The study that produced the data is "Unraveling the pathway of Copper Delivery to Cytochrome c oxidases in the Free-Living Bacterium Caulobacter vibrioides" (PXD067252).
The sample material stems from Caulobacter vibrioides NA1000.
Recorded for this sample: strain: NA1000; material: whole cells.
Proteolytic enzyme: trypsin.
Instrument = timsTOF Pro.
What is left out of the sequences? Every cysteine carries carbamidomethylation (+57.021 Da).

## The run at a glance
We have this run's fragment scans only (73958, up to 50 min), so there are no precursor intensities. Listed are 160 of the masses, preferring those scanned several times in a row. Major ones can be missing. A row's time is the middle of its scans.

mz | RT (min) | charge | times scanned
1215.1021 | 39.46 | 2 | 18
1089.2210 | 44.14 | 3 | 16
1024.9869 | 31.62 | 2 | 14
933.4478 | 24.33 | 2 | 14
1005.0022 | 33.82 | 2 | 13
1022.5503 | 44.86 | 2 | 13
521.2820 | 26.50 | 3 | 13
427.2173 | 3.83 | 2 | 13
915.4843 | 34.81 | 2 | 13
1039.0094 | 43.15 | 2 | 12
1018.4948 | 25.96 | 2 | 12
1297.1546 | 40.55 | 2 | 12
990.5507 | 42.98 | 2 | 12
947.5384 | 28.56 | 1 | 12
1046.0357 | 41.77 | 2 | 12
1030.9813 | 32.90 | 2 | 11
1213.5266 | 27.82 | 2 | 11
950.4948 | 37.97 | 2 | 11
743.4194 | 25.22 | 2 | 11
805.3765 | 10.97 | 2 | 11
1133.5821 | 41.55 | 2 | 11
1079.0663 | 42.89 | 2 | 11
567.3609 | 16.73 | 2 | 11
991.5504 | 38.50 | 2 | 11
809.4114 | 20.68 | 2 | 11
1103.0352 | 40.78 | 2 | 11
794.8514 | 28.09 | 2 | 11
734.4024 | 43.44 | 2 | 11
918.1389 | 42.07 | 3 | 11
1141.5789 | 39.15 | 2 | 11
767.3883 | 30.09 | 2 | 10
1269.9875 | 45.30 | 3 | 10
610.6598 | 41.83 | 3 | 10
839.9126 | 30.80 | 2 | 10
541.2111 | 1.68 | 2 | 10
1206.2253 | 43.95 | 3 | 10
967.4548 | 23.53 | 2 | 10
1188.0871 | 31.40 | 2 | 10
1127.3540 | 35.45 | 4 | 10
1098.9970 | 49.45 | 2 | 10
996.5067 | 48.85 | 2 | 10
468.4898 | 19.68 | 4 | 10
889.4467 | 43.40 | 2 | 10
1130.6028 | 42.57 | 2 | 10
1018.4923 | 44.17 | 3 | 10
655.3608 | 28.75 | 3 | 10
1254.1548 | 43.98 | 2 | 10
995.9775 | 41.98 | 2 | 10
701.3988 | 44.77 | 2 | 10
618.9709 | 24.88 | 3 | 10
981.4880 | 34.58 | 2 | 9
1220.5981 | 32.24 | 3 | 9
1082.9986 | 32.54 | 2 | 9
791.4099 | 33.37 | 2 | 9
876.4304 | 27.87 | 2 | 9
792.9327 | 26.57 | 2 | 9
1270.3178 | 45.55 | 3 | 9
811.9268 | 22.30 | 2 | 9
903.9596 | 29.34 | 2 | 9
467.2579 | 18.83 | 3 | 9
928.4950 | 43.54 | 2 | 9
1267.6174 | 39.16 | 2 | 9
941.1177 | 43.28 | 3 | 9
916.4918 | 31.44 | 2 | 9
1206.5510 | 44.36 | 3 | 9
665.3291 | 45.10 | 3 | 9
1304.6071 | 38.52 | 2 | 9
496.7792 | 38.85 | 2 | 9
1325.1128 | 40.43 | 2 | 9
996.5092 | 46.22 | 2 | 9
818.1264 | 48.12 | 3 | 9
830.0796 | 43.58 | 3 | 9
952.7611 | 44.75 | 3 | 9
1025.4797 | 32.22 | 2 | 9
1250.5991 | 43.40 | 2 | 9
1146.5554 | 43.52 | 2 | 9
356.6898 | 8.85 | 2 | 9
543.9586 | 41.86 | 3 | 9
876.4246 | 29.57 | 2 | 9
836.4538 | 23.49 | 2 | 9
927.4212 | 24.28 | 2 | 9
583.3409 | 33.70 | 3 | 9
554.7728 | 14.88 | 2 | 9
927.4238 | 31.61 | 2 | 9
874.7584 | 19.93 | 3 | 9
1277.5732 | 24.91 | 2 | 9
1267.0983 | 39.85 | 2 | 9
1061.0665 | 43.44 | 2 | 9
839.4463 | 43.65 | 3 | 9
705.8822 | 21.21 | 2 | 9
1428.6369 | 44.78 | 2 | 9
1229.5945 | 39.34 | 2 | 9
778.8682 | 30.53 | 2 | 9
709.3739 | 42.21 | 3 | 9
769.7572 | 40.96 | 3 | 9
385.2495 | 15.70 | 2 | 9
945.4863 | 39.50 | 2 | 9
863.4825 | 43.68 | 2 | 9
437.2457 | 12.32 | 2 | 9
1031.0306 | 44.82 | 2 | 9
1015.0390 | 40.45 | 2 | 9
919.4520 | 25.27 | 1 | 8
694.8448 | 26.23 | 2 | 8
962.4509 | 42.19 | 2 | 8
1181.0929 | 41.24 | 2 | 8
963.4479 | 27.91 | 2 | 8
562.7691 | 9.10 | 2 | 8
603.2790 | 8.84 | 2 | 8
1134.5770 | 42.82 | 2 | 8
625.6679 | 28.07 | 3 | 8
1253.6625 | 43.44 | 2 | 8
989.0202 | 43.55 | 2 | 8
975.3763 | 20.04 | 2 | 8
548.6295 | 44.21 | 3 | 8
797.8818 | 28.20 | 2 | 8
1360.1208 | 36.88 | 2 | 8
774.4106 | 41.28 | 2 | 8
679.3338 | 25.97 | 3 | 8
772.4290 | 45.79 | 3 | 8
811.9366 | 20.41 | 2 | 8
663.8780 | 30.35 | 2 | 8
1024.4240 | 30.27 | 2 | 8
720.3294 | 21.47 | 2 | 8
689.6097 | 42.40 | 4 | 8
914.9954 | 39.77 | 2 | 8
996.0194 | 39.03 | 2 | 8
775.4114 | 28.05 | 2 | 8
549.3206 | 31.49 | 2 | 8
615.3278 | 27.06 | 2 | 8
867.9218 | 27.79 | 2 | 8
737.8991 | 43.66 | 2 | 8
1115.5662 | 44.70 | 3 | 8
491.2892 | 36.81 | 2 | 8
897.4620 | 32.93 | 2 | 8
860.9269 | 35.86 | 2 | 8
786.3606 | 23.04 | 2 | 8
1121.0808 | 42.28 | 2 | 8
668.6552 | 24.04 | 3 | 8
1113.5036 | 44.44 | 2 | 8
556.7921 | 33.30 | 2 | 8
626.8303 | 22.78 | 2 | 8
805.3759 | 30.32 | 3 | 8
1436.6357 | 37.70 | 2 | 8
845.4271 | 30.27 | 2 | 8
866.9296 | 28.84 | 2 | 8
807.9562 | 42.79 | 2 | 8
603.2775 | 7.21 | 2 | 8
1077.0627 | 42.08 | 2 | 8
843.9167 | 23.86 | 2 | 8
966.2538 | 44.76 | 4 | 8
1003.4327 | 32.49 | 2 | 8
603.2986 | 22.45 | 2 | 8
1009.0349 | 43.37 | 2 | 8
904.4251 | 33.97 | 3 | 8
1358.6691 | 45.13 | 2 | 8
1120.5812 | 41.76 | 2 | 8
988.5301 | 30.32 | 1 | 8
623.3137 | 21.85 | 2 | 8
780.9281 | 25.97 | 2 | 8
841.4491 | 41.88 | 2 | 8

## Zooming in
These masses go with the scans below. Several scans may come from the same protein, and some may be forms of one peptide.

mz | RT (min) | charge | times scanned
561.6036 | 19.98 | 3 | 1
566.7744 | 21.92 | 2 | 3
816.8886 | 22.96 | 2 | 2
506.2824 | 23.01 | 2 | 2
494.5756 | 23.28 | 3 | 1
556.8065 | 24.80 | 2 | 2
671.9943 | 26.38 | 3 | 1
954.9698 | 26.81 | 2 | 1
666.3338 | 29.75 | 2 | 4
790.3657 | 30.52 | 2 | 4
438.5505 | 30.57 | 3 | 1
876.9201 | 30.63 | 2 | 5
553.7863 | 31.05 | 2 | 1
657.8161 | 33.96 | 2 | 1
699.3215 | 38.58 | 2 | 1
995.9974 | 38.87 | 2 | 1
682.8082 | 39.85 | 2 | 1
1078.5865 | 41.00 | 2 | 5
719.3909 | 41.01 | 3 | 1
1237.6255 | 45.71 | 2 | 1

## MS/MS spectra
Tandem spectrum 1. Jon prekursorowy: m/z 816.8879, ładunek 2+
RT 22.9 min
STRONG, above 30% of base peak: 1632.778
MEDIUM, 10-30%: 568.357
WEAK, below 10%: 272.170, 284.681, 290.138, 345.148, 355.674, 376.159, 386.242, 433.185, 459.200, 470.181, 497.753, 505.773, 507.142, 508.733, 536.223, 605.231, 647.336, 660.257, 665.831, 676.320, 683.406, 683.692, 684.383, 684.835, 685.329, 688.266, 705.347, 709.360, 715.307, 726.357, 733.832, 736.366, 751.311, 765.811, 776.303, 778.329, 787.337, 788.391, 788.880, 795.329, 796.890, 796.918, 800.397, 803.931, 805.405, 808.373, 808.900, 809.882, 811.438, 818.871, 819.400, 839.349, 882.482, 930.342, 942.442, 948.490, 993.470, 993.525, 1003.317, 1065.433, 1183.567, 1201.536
Candidate sequences: {"YTWGDQAQDPAKPR": "90%"}
Peak assignments:
272.170	y2
433.185	b3-H2O
505.773	y9^2+
568.357	y5
605.231	b5-H2O
676.320	y12-NH3^2+
684.835	y12^2+
726.357	y13-H2O^2+
751.311	b6
808.373	prec-NH3^2+
811.438	y7
882.482	y8
993.525	y9-NH3
1065.433	b9
1632.778	prec

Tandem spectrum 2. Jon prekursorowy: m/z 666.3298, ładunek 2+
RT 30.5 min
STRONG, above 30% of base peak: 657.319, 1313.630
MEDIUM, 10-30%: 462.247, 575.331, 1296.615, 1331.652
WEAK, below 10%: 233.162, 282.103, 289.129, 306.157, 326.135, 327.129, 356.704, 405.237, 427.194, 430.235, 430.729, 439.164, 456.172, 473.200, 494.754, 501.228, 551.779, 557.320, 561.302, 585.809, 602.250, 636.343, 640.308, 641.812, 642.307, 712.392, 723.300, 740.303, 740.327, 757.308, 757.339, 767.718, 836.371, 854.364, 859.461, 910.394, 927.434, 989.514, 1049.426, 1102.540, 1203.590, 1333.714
Candidate sequences: {"QTGGEFHIGVMR": "99%"}
Peak assignments:
289.129	y2-NH3
306.157	y2
327.129	b4-NH3
356.704	y6^2+
427.194	b8-NH3^2+
430.235	y7^2+
456.172	b5-NH3
462.247	y4
473.200	b5
494.754	y8^2+
551.779	y10^2+
575.331	y5
602.250	b6-H2O
657.319	prec-H2O^2+
712.392	y6
740.303	b7-NH3
757.339	b7
859.461	y7
910.394	b9-NH3
927.434	b9
1102.540	y10
1203.590	y11
1331.652	prec

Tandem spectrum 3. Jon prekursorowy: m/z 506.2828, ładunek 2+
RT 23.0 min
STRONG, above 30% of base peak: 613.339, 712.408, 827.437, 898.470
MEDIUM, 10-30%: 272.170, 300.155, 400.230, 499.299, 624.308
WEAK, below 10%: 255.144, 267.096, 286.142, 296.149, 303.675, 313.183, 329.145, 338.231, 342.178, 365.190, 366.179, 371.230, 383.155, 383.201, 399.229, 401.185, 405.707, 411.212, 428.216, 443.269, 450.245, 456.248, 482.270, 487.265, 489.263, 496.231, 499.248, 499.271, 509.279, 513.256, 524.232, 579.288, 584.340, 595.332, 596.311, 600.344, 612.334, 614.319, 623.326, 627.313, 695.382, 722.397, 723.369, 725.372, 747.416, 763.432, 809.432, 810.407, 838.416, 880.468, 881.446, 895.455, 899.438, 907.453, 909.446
Candidate sequences: {"LADVNVQPR": "99%"}
Peak assignments:
255.144	y2-NH3
272.170	y2
286.142	int ADV
300.155	b3
329.145	int DVN
342.178	int NVQ
383.201	y3-NH3
400.230	y3
405.707	y7-NH3^2+
428.216	int DVNV
482.270	y4-NH3
499.299	y4
584.340	a6
596.311	y5-NH3
612.334	b6
613.339	y5
695.382	y6-NH3
712.408	y6
723.369	b7-NH3
809.432	y7-H2O
810.407	y7-NH3
827.437	y7
880.468	y8-H2O
881.446	y8-NH3
898.470	y8

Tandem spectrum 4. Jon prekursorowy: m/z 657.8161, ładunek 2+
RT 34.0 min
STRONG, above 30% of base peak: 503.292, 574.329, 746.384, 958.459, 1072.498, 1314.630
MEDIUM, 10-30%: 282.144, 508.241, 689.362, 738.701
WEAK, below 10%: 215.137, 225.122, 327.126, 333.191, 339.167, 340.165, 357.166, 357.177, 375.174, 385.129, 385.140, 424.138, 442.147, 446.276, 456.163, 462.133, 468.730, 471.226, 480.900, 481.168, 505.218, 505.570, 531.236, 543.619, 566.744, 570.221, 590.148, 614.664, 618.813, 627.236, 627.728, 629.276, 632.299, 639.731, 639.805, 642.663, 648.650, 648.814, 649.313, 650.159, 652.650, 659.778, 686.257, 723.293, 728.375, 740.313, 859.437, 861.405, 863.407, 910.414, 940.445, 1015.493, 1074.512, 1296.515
Candidate sequences: {"[-17.0265]-QTGGEFHIGVMR": "85%"}
Peak assignments:
327.126	b4
648.814	prec-H2O^2+
649.313	prec-NH3^2+
740.313	b7
910.414	b9
1314.630	prec

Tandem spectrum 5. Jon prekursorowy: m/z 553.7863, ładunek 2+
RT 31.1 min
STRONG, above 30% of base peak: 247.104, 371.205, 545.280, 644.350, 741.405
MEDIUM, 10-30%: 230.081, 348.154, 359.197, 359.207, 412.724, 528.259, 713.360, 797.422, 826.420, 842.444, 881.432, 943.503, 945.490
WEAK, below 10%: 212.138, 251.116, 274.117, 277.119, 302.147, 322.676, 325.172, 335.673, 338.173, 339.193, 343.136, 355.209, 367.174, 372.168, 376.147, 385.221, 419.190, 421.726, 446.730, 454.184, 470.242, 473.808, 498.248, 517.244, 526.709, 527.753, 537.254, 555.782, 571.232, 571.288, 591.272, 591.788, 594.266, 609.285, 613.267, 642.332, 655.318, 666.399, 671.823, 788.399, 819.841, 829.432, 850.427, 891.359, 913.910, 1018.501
Candidate sequences: {"YTTPVWSPR": "99%"}
Peak assignments:
247.104	b2-H2O
274.117	int WS
322.676	y5^2+
338.173	a3
348.154	b3-H2O
359.207	y3
371.205	y6^2+
412.724	y7-H2O^2+
421.726	y7^2+
470.242	int PVWS
528.259	y4-NH3
545.280	y4
644.350	y5
741.405	y6
842.444	y7
943.503	y8

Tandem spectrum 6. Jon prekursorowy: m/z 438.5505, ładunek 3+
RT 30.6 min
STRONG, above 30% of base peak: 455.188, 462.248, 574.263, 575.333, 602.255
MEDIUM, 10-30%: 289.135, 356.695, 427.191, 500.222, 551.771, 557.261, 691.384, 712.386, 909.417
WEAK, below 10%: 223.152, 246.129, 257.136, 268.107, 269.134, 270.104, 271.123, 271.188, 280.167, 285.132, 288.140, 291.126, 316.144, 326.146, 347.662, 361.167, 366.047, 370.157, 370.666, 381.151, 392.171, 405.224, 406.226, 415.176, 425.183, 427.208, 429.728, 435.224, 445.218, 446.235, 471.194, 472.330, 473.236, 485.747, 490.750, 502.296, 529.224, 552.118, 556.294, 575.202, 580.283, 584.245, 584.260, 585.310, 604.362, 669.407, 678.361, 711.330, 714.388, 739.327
Compared with scan 2, this peptide measures about 18.02 Da lighter. The peaks in common include scan 2's y4, y5, y6, y6^2+ and y10^2+. Shifted by that mass: scan 2's b5 to 455.188, b7 to 739.327, b9 to 909.417.
Candidate sequences: {"QT[-18.0106]GGEFHIGVMR": "50%", "QTGGE[-18.0106]FHIGVMR": "35%"}
The peaks do not settle the modification site.
Peak assignments, taking the likeliest candidate:
257.136	int FH-CO
285.132	int FH
289.135	y2-NH3
326.146	b4
356.695	y6^2+
370.157	b7^2+
405.224	y3
427.191	a5
445.218	y4-NH3
455.188	b5
462.248	y4
471.194	int GEFH
485.747	y8-H2O^2+
551.771	y10^2+
574.263	a6
575.333	y5
584.245	b6-H2O
602.255	b6
712.386	y6
739.327	b7
909.417	b9

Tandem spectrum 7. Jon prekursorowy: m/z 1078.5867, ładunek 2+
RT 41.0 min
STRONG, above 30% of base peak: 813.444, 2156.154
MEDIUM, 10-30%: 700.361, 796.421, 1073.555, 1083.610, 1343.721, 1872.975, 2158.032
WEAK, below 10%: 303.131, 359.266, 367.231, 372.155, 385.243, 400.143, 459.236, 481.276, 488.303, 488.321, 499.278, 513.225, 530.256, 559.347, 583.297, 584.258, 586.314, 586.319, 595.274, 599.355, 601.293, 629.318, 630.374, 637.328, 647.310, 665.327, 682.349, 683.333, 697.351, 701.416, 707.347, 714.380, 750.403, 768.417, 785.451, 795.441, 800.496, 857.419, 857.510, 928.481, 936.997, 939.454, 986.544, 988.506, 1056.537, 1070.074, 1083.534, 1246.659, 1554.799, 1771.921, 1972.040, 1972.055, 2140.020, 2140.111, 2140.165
Candidate sequences: {"ALVTNSNLPYPEGVAAAEVLK": "99%"}
Peak assignments:
303.131	int TNS
359.266	y3
367.231	b4-H2O
385.243	b4
481.276	b5-H2O
488.303	y4
499.278	b5
559.347	y5
586.319	b6
630.374	y6
682.349	b7-H2O
683.333	b7-NH3
700.361	b7
701.416	y7
785.451	a8
795.441	b8-H2O
796.421	b8-NH3
800.496	y8
813.444	b8
857.510	y9
928.481	y18-NH3^2+
936.997	y18^2+
986.544	y10
1056.537	b10-NH3
1070.074	prec-NH3^2+
1073.555	b10
1083.610	y11
1246.659	y12
1343.721	y13
1771.921	y17
1872.975	y18
1972.040	y19
2156.154	prec

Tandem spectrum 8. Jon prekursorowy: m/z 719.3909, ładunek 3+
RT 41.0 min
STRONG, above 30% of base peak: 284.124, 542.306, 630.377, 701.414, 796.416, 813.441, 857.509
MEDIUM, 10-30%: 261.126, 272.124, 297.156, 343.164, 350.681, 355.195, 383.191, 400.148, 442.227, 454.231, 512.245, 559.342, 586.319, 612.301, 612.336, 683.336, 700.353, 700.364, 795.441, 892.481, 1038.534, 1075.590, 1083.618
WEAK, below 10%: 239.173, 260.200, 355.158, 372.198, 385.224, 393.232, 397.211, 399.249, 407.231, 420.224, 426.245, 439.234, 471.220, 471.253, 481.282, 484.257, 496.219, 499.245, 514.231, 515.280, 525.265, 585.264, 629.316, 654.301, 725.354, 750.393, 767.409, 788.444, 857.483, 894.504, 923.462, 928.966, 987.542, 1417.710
The same neutral mass as scan 7, at another charge and at about the same time. Shared peaks include scan 7's b6, b7, b8, y5, y6, y7, y9 and y11.
Candidate sequences: {"ALVTNSNLPYPEGVAAAEVLK": "90%"}
Peak assignments:
260.200	y2
272.124	int AAE
284.124	int PEG
383.191	int PEGV
454.231	int PEGVA
481.282	b5-H2O
525.265	int PEGVAA
542.306	y11^2+
559.342	y5
586.319	b6
630.377	y6
683.336	b7-NH3
700.364	b7
701.414	y7
795.441	b8-H2O
796.416	b8-NH3
813.441	b8
857.509	y9
892.481	b9-H2O
1083.618	y11

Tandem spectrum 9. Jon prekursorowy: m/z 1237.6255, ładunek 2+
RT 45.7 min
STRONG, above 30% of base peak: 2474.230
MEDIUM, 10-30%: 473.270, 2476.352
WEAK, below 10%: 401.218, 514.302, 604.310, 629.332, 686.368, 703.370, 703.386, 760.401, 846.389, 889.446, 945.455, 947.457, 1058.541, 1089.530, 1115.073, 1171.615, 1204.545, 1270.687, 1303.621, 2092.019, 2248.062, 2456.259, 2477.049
Candidate sequences: {"ILGMVDGCVLLVDAEEGVMPQTK": "99%"}
Peak assignments:
401.218	int LGMV
473.270	y4
514.302	b5
604.310	y5
629.332	b6
703.386	y6
760.401	y7
846.389	b8
889.446	y8
945.455	b9
1058.541	b10
1089.530	y10
1171.615	b11
1204.545	y11
1270.687	b12
1303.621	y12
2248.062	y21
2474.230	prec

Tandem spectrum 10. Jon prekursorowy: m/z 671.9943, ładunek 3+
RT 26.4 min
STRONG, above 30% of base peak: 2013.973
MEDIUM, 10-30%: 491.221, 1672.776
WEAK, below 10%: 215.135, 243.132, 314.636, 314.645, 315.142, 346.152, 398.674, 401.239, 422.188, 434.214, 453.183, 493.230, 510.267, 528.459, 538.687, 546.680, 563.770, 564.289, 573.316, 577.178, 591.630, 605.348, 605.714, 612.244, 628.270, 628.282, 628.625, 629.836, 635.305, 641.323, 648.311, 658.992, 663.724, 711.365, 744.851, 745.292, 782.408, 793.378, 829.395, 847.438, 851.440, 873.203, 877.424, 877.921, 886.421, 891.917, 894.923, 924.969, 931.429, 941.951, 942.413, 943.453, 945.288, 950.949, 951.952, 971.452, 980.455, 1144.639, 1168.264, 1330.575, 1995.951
Candidate sequences: {"LEVSVRPGEGFSQHGSDGR": "99%"}
Peak assignments:
215.135	a2
243.132	b2
314.645	y6^2+
422.188	y8^2+
491.221	y5
628.282	y6
629.836	b12^2+
793.378	y15^2+
877.424	y17-H2O^2+
877.921	y17-NH3^2+
886.421	y17^2+
891.917	b17^2+
941.951	y18-H2O^2+
950.949	y18^2+
1330.575	y13
1672.776	y16
2013.973	prec

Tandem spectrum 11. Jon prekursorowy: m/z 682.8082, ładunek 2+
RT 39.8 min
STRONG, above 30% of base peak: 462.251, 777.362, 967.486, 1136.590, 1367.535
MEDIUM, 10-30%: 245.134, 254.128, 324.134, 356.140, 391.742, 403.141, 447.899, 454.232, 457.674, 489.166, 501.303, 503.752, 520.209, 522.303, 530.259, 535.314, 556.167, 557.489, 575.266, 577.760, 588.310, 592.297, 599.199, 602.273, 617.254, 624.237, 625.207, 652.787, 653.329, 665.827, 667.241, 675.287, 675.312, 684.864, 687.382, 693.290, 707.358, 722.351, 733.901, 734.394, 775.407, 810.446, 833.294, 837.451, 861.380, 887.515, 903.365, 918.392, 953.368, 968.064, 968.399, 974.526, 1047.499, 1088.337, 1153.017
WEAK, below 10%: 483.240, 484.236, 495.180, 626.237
Candidate sequences: {"DMAGNVWEWTR": "90%"}
Peak assignments:
462.251	y3
777.362	y5
903.365	b8
1047.499	y8

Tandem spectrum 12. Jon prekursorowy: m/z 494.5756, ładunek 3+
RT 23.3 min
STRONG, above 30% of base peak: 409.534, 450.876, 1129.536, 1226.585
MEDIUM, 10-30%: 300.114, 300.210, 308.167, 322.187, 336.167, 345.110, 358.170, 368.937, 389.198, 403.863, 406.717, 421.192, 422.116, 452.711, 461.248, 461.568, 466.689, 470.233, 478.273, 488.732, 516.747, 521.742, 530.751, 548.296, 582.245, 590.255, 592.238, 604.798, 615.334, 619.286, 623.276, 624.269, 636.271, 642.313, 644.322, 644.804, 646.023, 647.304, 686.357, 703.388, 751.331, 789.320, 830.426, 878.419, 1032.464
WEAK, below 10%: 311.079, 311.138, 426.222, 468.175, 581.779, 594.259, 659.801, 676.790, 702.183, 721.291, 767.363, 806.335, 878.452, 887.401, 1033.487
Candidate sequences: {"TPGPPDSGASHVGFR": "99%"}
Peak assignments:
308.167	y5^2+
322.187	y2
406.717	y8-H2O^2+
409.534	y12^3+
461.248	y4-NH3
478.273	y4
516.747	y10^2+
604.798	y12-H2O^2+
615.334	y5
642.313	y13^2+
830.426	y8
1129.536	y11
1226.585	y12

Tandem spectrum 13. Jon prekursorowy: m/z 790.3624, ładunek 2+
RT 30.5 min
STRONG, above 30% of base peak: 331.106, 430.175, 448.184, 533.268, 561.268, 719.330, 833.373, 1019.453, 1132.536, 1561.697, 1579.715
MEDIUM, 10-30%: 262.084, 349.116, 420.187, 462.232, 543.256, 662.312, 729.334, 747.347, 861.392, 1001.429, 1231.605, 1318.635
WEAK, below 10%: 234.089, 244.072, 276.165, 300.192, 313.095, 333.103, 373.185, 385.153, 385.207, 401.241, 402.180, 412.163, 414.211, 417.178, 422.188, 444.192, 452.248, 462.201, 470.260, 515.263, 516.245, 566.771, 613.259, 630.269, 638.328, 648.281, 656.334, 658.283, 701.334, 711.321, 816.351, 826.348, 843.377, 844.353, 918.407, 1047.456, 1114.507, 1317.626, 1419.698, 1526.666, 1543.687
Candidate sequences: {"CTSVLWNGEAGETR": "99%"}
Peak assignments:
234.089	a2
244.072	b2-H2O
262.084	b2
276.165	y2
300.192	int SVL
331.106	b3-H2O
349.116	b3
401.241	int TSVL
414.211	int LWN
420.187	a4
430.175	b4-H2O
448.184	b4
462.232	y4
516.245	y5-NH3
533.268	y5
543.256	b5-H2O
561.268	b5
566.771	y10^2+
662.312	y6
719.330	y7
729.334	b6-H2O
747.347	b6
816.351	y8-NH3
833.373	y8
843.377	b7-H2O
861.392	b7
918.407	b8
1019.453	y9
1047.456	b9
1132.536	y10
1231.605	y11
1318.635	y12
1419.698	y13
1579.715	prec

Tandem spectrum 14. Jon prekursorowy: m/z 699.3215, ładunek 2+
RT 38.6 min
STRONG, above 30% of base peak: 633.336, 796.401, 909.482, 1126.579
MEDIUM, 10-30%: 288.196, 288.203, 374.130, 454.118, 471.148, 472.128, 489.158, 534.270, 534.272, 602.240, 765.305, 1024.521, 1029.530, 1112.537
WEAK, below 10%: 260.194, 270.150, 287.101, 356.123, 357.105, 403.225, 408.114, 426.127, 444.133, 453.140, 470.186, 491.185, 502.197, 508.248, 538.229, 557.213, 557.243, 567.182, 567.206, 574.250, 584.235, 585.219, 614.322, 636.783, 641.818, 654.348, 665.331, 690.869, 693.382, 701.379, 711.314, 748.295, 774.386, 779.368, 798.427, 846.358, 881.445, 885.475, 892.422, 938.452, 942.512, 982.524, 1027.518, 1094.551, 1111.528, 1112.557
Candidate sequences: {"N[+0.9840]GNSDIYVMDLR": "95%"}
Peak assignments:
287.101	b3
288.203	y2
356.123	b4-H2O
357.105	b4-NH3
374.130	b4
403.225	y3
471.148	b5-H2O
472.128	b5-NH3
489.158	b5
534.270	y4
574.250	a6
584.235	b6-H2O
585.219	b6-NH3
602.240	b6
633.336	y5
765.305	b7
779.368	y6-NH3
796.401	y6
846.358	b8-H2O
909.482	y7
1024.521	y8
1111.528	y9

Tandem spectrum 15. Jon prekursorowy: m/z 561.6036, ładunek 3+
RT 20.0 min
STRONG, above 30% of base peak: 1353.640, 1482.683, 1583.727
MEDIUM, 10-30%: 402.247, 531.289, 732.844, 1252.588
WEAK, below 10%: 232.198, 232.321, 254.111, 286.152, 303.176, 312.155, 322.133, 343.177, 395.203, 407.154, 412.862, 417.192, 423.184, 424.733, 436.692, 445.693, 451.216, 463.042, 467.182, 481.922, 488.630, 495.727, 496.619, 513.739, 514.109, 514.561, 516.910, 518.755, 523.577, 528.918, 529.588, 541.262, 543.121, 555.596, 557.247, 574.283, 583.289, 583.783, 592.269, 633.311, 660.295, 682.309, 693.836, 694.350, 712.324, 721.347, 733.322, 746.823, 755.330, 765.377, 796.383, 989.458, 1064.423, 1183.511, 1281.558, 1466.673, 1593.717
Candidate sequences: {"VTETSERDAYEVAGR": "99%"}
Peak assignments:
286.152	y3-NH3
303.176	y3
312.155	b3-H2O
402.247	y4
518.755	y9^2+
531.289	y5
555.596	prec-H2O^3+
574.283	y10-H2O^2+
583.289	y10^2+
682.309	b12-NH3^2+
694.350	y6
732.844	y13-H2O^2+
733.322	y13-NH3^2+
765.377	y7
989.458	b9
1252.588	y11
1281.558	b11
1353.640	y12
1482.683	y13
1583.727	y14

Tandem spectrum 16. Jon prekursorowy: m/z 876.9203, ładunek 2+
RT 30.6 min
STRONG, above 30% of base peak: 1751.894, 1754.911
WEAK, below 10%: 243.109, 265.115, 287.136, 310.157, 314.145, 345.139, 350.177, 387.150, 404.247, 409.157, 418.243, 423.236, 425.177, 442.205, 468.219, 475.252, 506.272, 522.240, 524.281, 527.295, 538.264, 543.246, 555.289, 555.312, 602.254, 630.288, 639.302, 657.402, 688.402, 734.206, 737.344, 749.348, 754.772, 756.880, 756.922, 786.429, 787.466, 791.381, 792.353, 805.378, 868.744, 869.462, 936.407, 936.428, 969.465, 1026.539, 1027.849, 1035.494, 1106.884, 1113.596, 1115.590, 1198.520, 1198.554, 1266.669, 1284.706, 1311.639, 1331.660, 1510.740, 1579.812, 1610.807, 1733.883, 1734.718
Candidate sequences: {"GGQAQIYVMNTDGSGVR": "90%"}
Peak assignments:
243.109	b3
314.145	b4
418.243	y4
425.177	b5-NH3
442.205	b5
527.295	a6
538.264	b6-NH3
555.289	b6
805.378	y8
936.428	y9
1035.494	y10
1198.554	y11
1311.639	y12
1510.740	y14
Probably co-isolated: TAHLTDPTEEQLALGR/2 at m/z 876.45, with b4 423.236, b5 524.281, y6 657.402, y10 1113.596, y14 1579.812

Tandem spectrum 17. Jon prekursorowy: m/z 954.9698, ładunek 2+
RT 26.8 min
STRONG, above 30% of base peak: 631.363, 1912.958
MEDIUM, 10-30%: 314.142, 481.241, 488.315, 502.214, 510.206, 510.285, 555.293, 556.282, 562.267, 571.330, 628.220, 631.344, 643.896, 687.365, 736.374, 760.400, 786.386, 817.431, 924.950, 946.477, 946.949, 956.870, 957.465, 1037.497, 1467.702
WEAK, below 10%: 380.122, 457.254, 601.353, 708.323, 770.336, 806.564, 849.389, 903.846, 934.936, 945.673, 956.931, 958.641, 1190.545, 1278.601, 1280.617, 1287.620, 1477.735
Candidate sequences: {"GGQAQIYVMNTDGSGVRR": "90%"}
Peak assignments:
314.142	b4
481.241	y9^2+
555.293	b6
631.363	y6
817.431	b8
1278.601	b12

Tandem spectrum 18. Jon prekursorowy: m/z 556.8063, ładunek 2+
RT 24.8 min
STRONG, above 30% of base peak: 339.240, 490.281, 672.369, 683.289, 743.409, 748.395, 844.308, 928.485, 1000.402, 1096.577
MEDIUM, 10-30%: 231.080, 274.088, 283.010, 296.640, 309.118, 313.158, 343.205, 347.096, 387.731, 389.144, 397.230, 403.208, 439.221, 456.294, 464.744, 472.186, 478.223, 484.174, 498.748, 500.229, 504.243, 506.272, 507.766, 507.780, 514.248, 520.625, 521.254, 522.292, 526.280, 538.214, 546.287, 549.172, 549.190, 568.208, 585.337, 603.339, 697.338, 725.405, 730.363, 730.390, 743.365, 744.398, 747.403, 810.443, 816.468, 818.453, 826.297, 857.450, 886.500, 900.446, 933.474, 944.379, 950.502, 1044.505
Candidate sequences: {"ALANASELPAR": "99%"}
Peak assignments:
456.294	y4
464.744	y9^2+
585.337	y5
672.369	y6
743.409	y7
857.450	y8
928.485	y9

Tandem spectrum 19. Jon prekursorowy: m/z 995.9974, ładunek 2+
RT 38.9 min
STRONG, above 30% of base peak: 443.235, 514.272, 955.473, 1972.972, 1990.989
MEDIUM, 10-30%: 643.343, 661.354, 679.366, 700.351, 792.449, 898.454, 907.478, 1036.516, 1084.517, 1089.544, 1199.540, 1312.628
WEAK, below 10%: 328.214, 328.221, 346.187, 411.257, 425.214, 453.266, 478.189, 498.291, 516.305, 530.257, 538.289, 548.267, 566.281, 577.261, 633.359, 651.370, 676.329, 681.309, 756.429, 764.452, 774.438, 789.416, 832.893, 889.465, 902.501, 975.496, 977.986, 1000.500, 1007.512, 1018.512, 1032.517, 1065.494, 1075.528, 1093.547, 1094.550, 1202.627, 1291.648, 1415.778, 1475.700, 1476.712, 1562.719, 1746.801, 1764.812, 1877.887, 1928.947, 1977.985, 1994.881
Candidate sequences: {"LLTTSYLDEGPTWAPNGR": "99%"}
Peak assignments:
328.221	b3
346.187	y3
411.257	b4-H2O
443.235	y4
498.291	b5-H2O
514.272	y5
516.305	b5
651.370	a6
661.354	b6-H2O
679.366	b6
700.351	y6
764.452	a7
774.438	b7-H2O
792.449	b7
889.465	b8-H2O
898.454	y8
907.478	b8
955.473	y9
1018.512	b9-H2O
1036.516	b9
1075.528	b10-H2O
1084.517	y10
1093.547	b10
1199.540	y11
1291.648	b12
1312.628	y12
1475.700	y13
1476.712	y13 13C
1562.719	y14
1746.801	y16-H2O
1764.812	y16
1877.887	y17
1990.989	prec
Probably co-isolated: AQYDVVIIGGGPGGYNAAIR/2 at m/z 996.02, with b4 478.189, b5 577.261, b6 676.329, b7 789.416, b8 902.501, y10 975.496, y11 1032.517, y12 1089.544, y13 1202.627

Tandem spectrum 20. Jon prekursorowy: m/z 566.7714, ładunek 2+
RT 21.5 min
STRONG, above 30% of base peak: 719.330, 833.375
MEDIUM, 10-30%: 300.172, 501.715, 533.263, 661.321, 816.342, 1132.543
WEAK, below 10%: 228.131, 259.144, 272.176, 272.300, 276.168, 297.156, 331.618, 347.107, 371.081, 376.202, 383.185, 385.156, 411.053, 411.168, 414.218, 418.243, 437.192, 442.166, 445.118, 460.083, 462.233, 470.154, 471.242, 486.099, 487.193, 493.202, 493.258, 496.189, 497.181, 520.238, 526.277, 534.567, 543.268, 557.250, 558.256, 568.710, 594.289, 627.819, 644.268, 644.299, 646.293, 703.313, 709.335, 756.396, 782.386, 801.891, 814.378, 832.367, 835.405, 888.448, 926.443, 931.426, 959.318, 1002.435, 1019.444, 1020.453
Compared with scan 13, the neutral mass is about 447.18 Da lighter. The peaks in common include that scan's y2, y4, y5, y7, y8 and y9. Moved by the same mass: that scan's b6 to 300.172 (b2 here), b7 to 414.218 (b3 here).
Candidate sequences: {"LWNGEAGETR": "99%"}
Peak assignments:
259.144	y2-NH3
272.176	a2
276.168	y2
300.172	b2
414.218	b3
462.233	y4
471.242	b4
487.193	int WNGE
501.715	y9-NH3^2+
533.263	y5
558.256	prec-NH3^2+
644.299	y6-H2O
719.330	y7
816.342	y8-NH3
833.375	y8
1002.435	y9-NH3
1019.444	y9
1020.453	y9 13C
1132.543	prec

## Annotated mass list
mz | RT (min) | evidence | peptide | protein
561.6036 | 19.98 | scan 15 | VTETSERDAYEVAGR | bipA
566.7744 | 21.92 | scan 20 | LWNGEAGETR | bipA
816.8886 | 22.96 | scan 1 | YTWGDQAQDPAKPR | Formylglycine-generating sulfatase (A0A0H3C7M5)
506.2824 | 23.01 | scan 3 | LADVNVQPR | tolB
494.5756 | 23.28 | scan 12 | TPGPPDSGASHVGFR | Formylglycine-generating sulfatase (A0A0H3C7M5)
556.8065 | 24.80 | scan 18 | ALANASELPAR | Vacuolar membrane protease (A0A0H3CEY6)
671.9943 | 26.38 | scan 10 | LEVSVRPGEGFSQHGSDGR | Vacuolar membrane protease (A0A0H3CEY6)
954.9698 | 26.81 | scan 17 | GGQAQIYVMNTDGSGVRR | tolB
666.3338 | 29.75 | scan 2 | QTGGEFHIGVMR | tolB
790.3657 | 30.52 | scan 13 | CTSVLWNGEAGETR | bipA
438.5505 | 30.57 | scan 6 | QT[-18.0106]GGEFHIGVMR (site uncertain) | tolB
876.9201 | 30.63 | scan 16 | GGQAQIYVMNTDGSGVR | tolB
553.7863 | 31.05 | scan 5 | YTTPVWSPR | tolB
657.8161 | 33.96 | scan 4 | [-17.0265]-QTGGEFHIGVMR | tolB
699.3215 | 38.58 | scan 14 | N[+0.9840]GNSDIYVMDLR | tolB
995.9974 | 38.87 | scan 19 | LLTTSYLDEGPTWAPNGR | tolB
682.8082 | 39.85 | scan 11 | DMAGNVWEWTR | Formylglycine-generating sulfatase (A0A0H3C7M5)
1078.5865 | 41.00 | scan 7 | ALVTNSNLPYPEGVAAAEVLK | Oligopeptide transporter (A0A0H3CBB6)
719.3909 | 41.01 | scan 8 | ALVTNSNLPYPEGVAAAEVLK | Oligopeptide transporter (A0A0H3CBB6)
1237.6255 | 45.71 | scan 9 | ILGMVDGCVLLVDAEEGVMPQTK | bipA

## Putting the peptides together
- Scans 1, 11 and 12: 3 peptides of Formylglycine-generating sulfatase (CCNA_01231, A0A0H3C7M5). These scans cover residues 200-213, 250-260 and 317-331 of its 338 residues.
- Scans 2, 3, 4, 5, 6, 14, 16, 17 and 19: 7 peptides of Tol-Pal system protein TolB (tolB, Q9A3H4). These scans cover residues 81-89, 266-277, 310-327, 335-343, 352-363 and 371-388 of its 432 residues.
- Scans 9, 13, 15 and 20: 4 peptides of Large ribosomal subunit assembly factor BipA (bipA, A0A0H3C6J8). These scans cover residues 58-71, 90-112 and 353-367 of its 610 residues.
- Scans 10 and 18: 2 peptides of Vacuolar membrane protease (CCNA_03445, A0A0H3CEY6). These scans cover residues 79-97 and 298-308 of its 805 residues.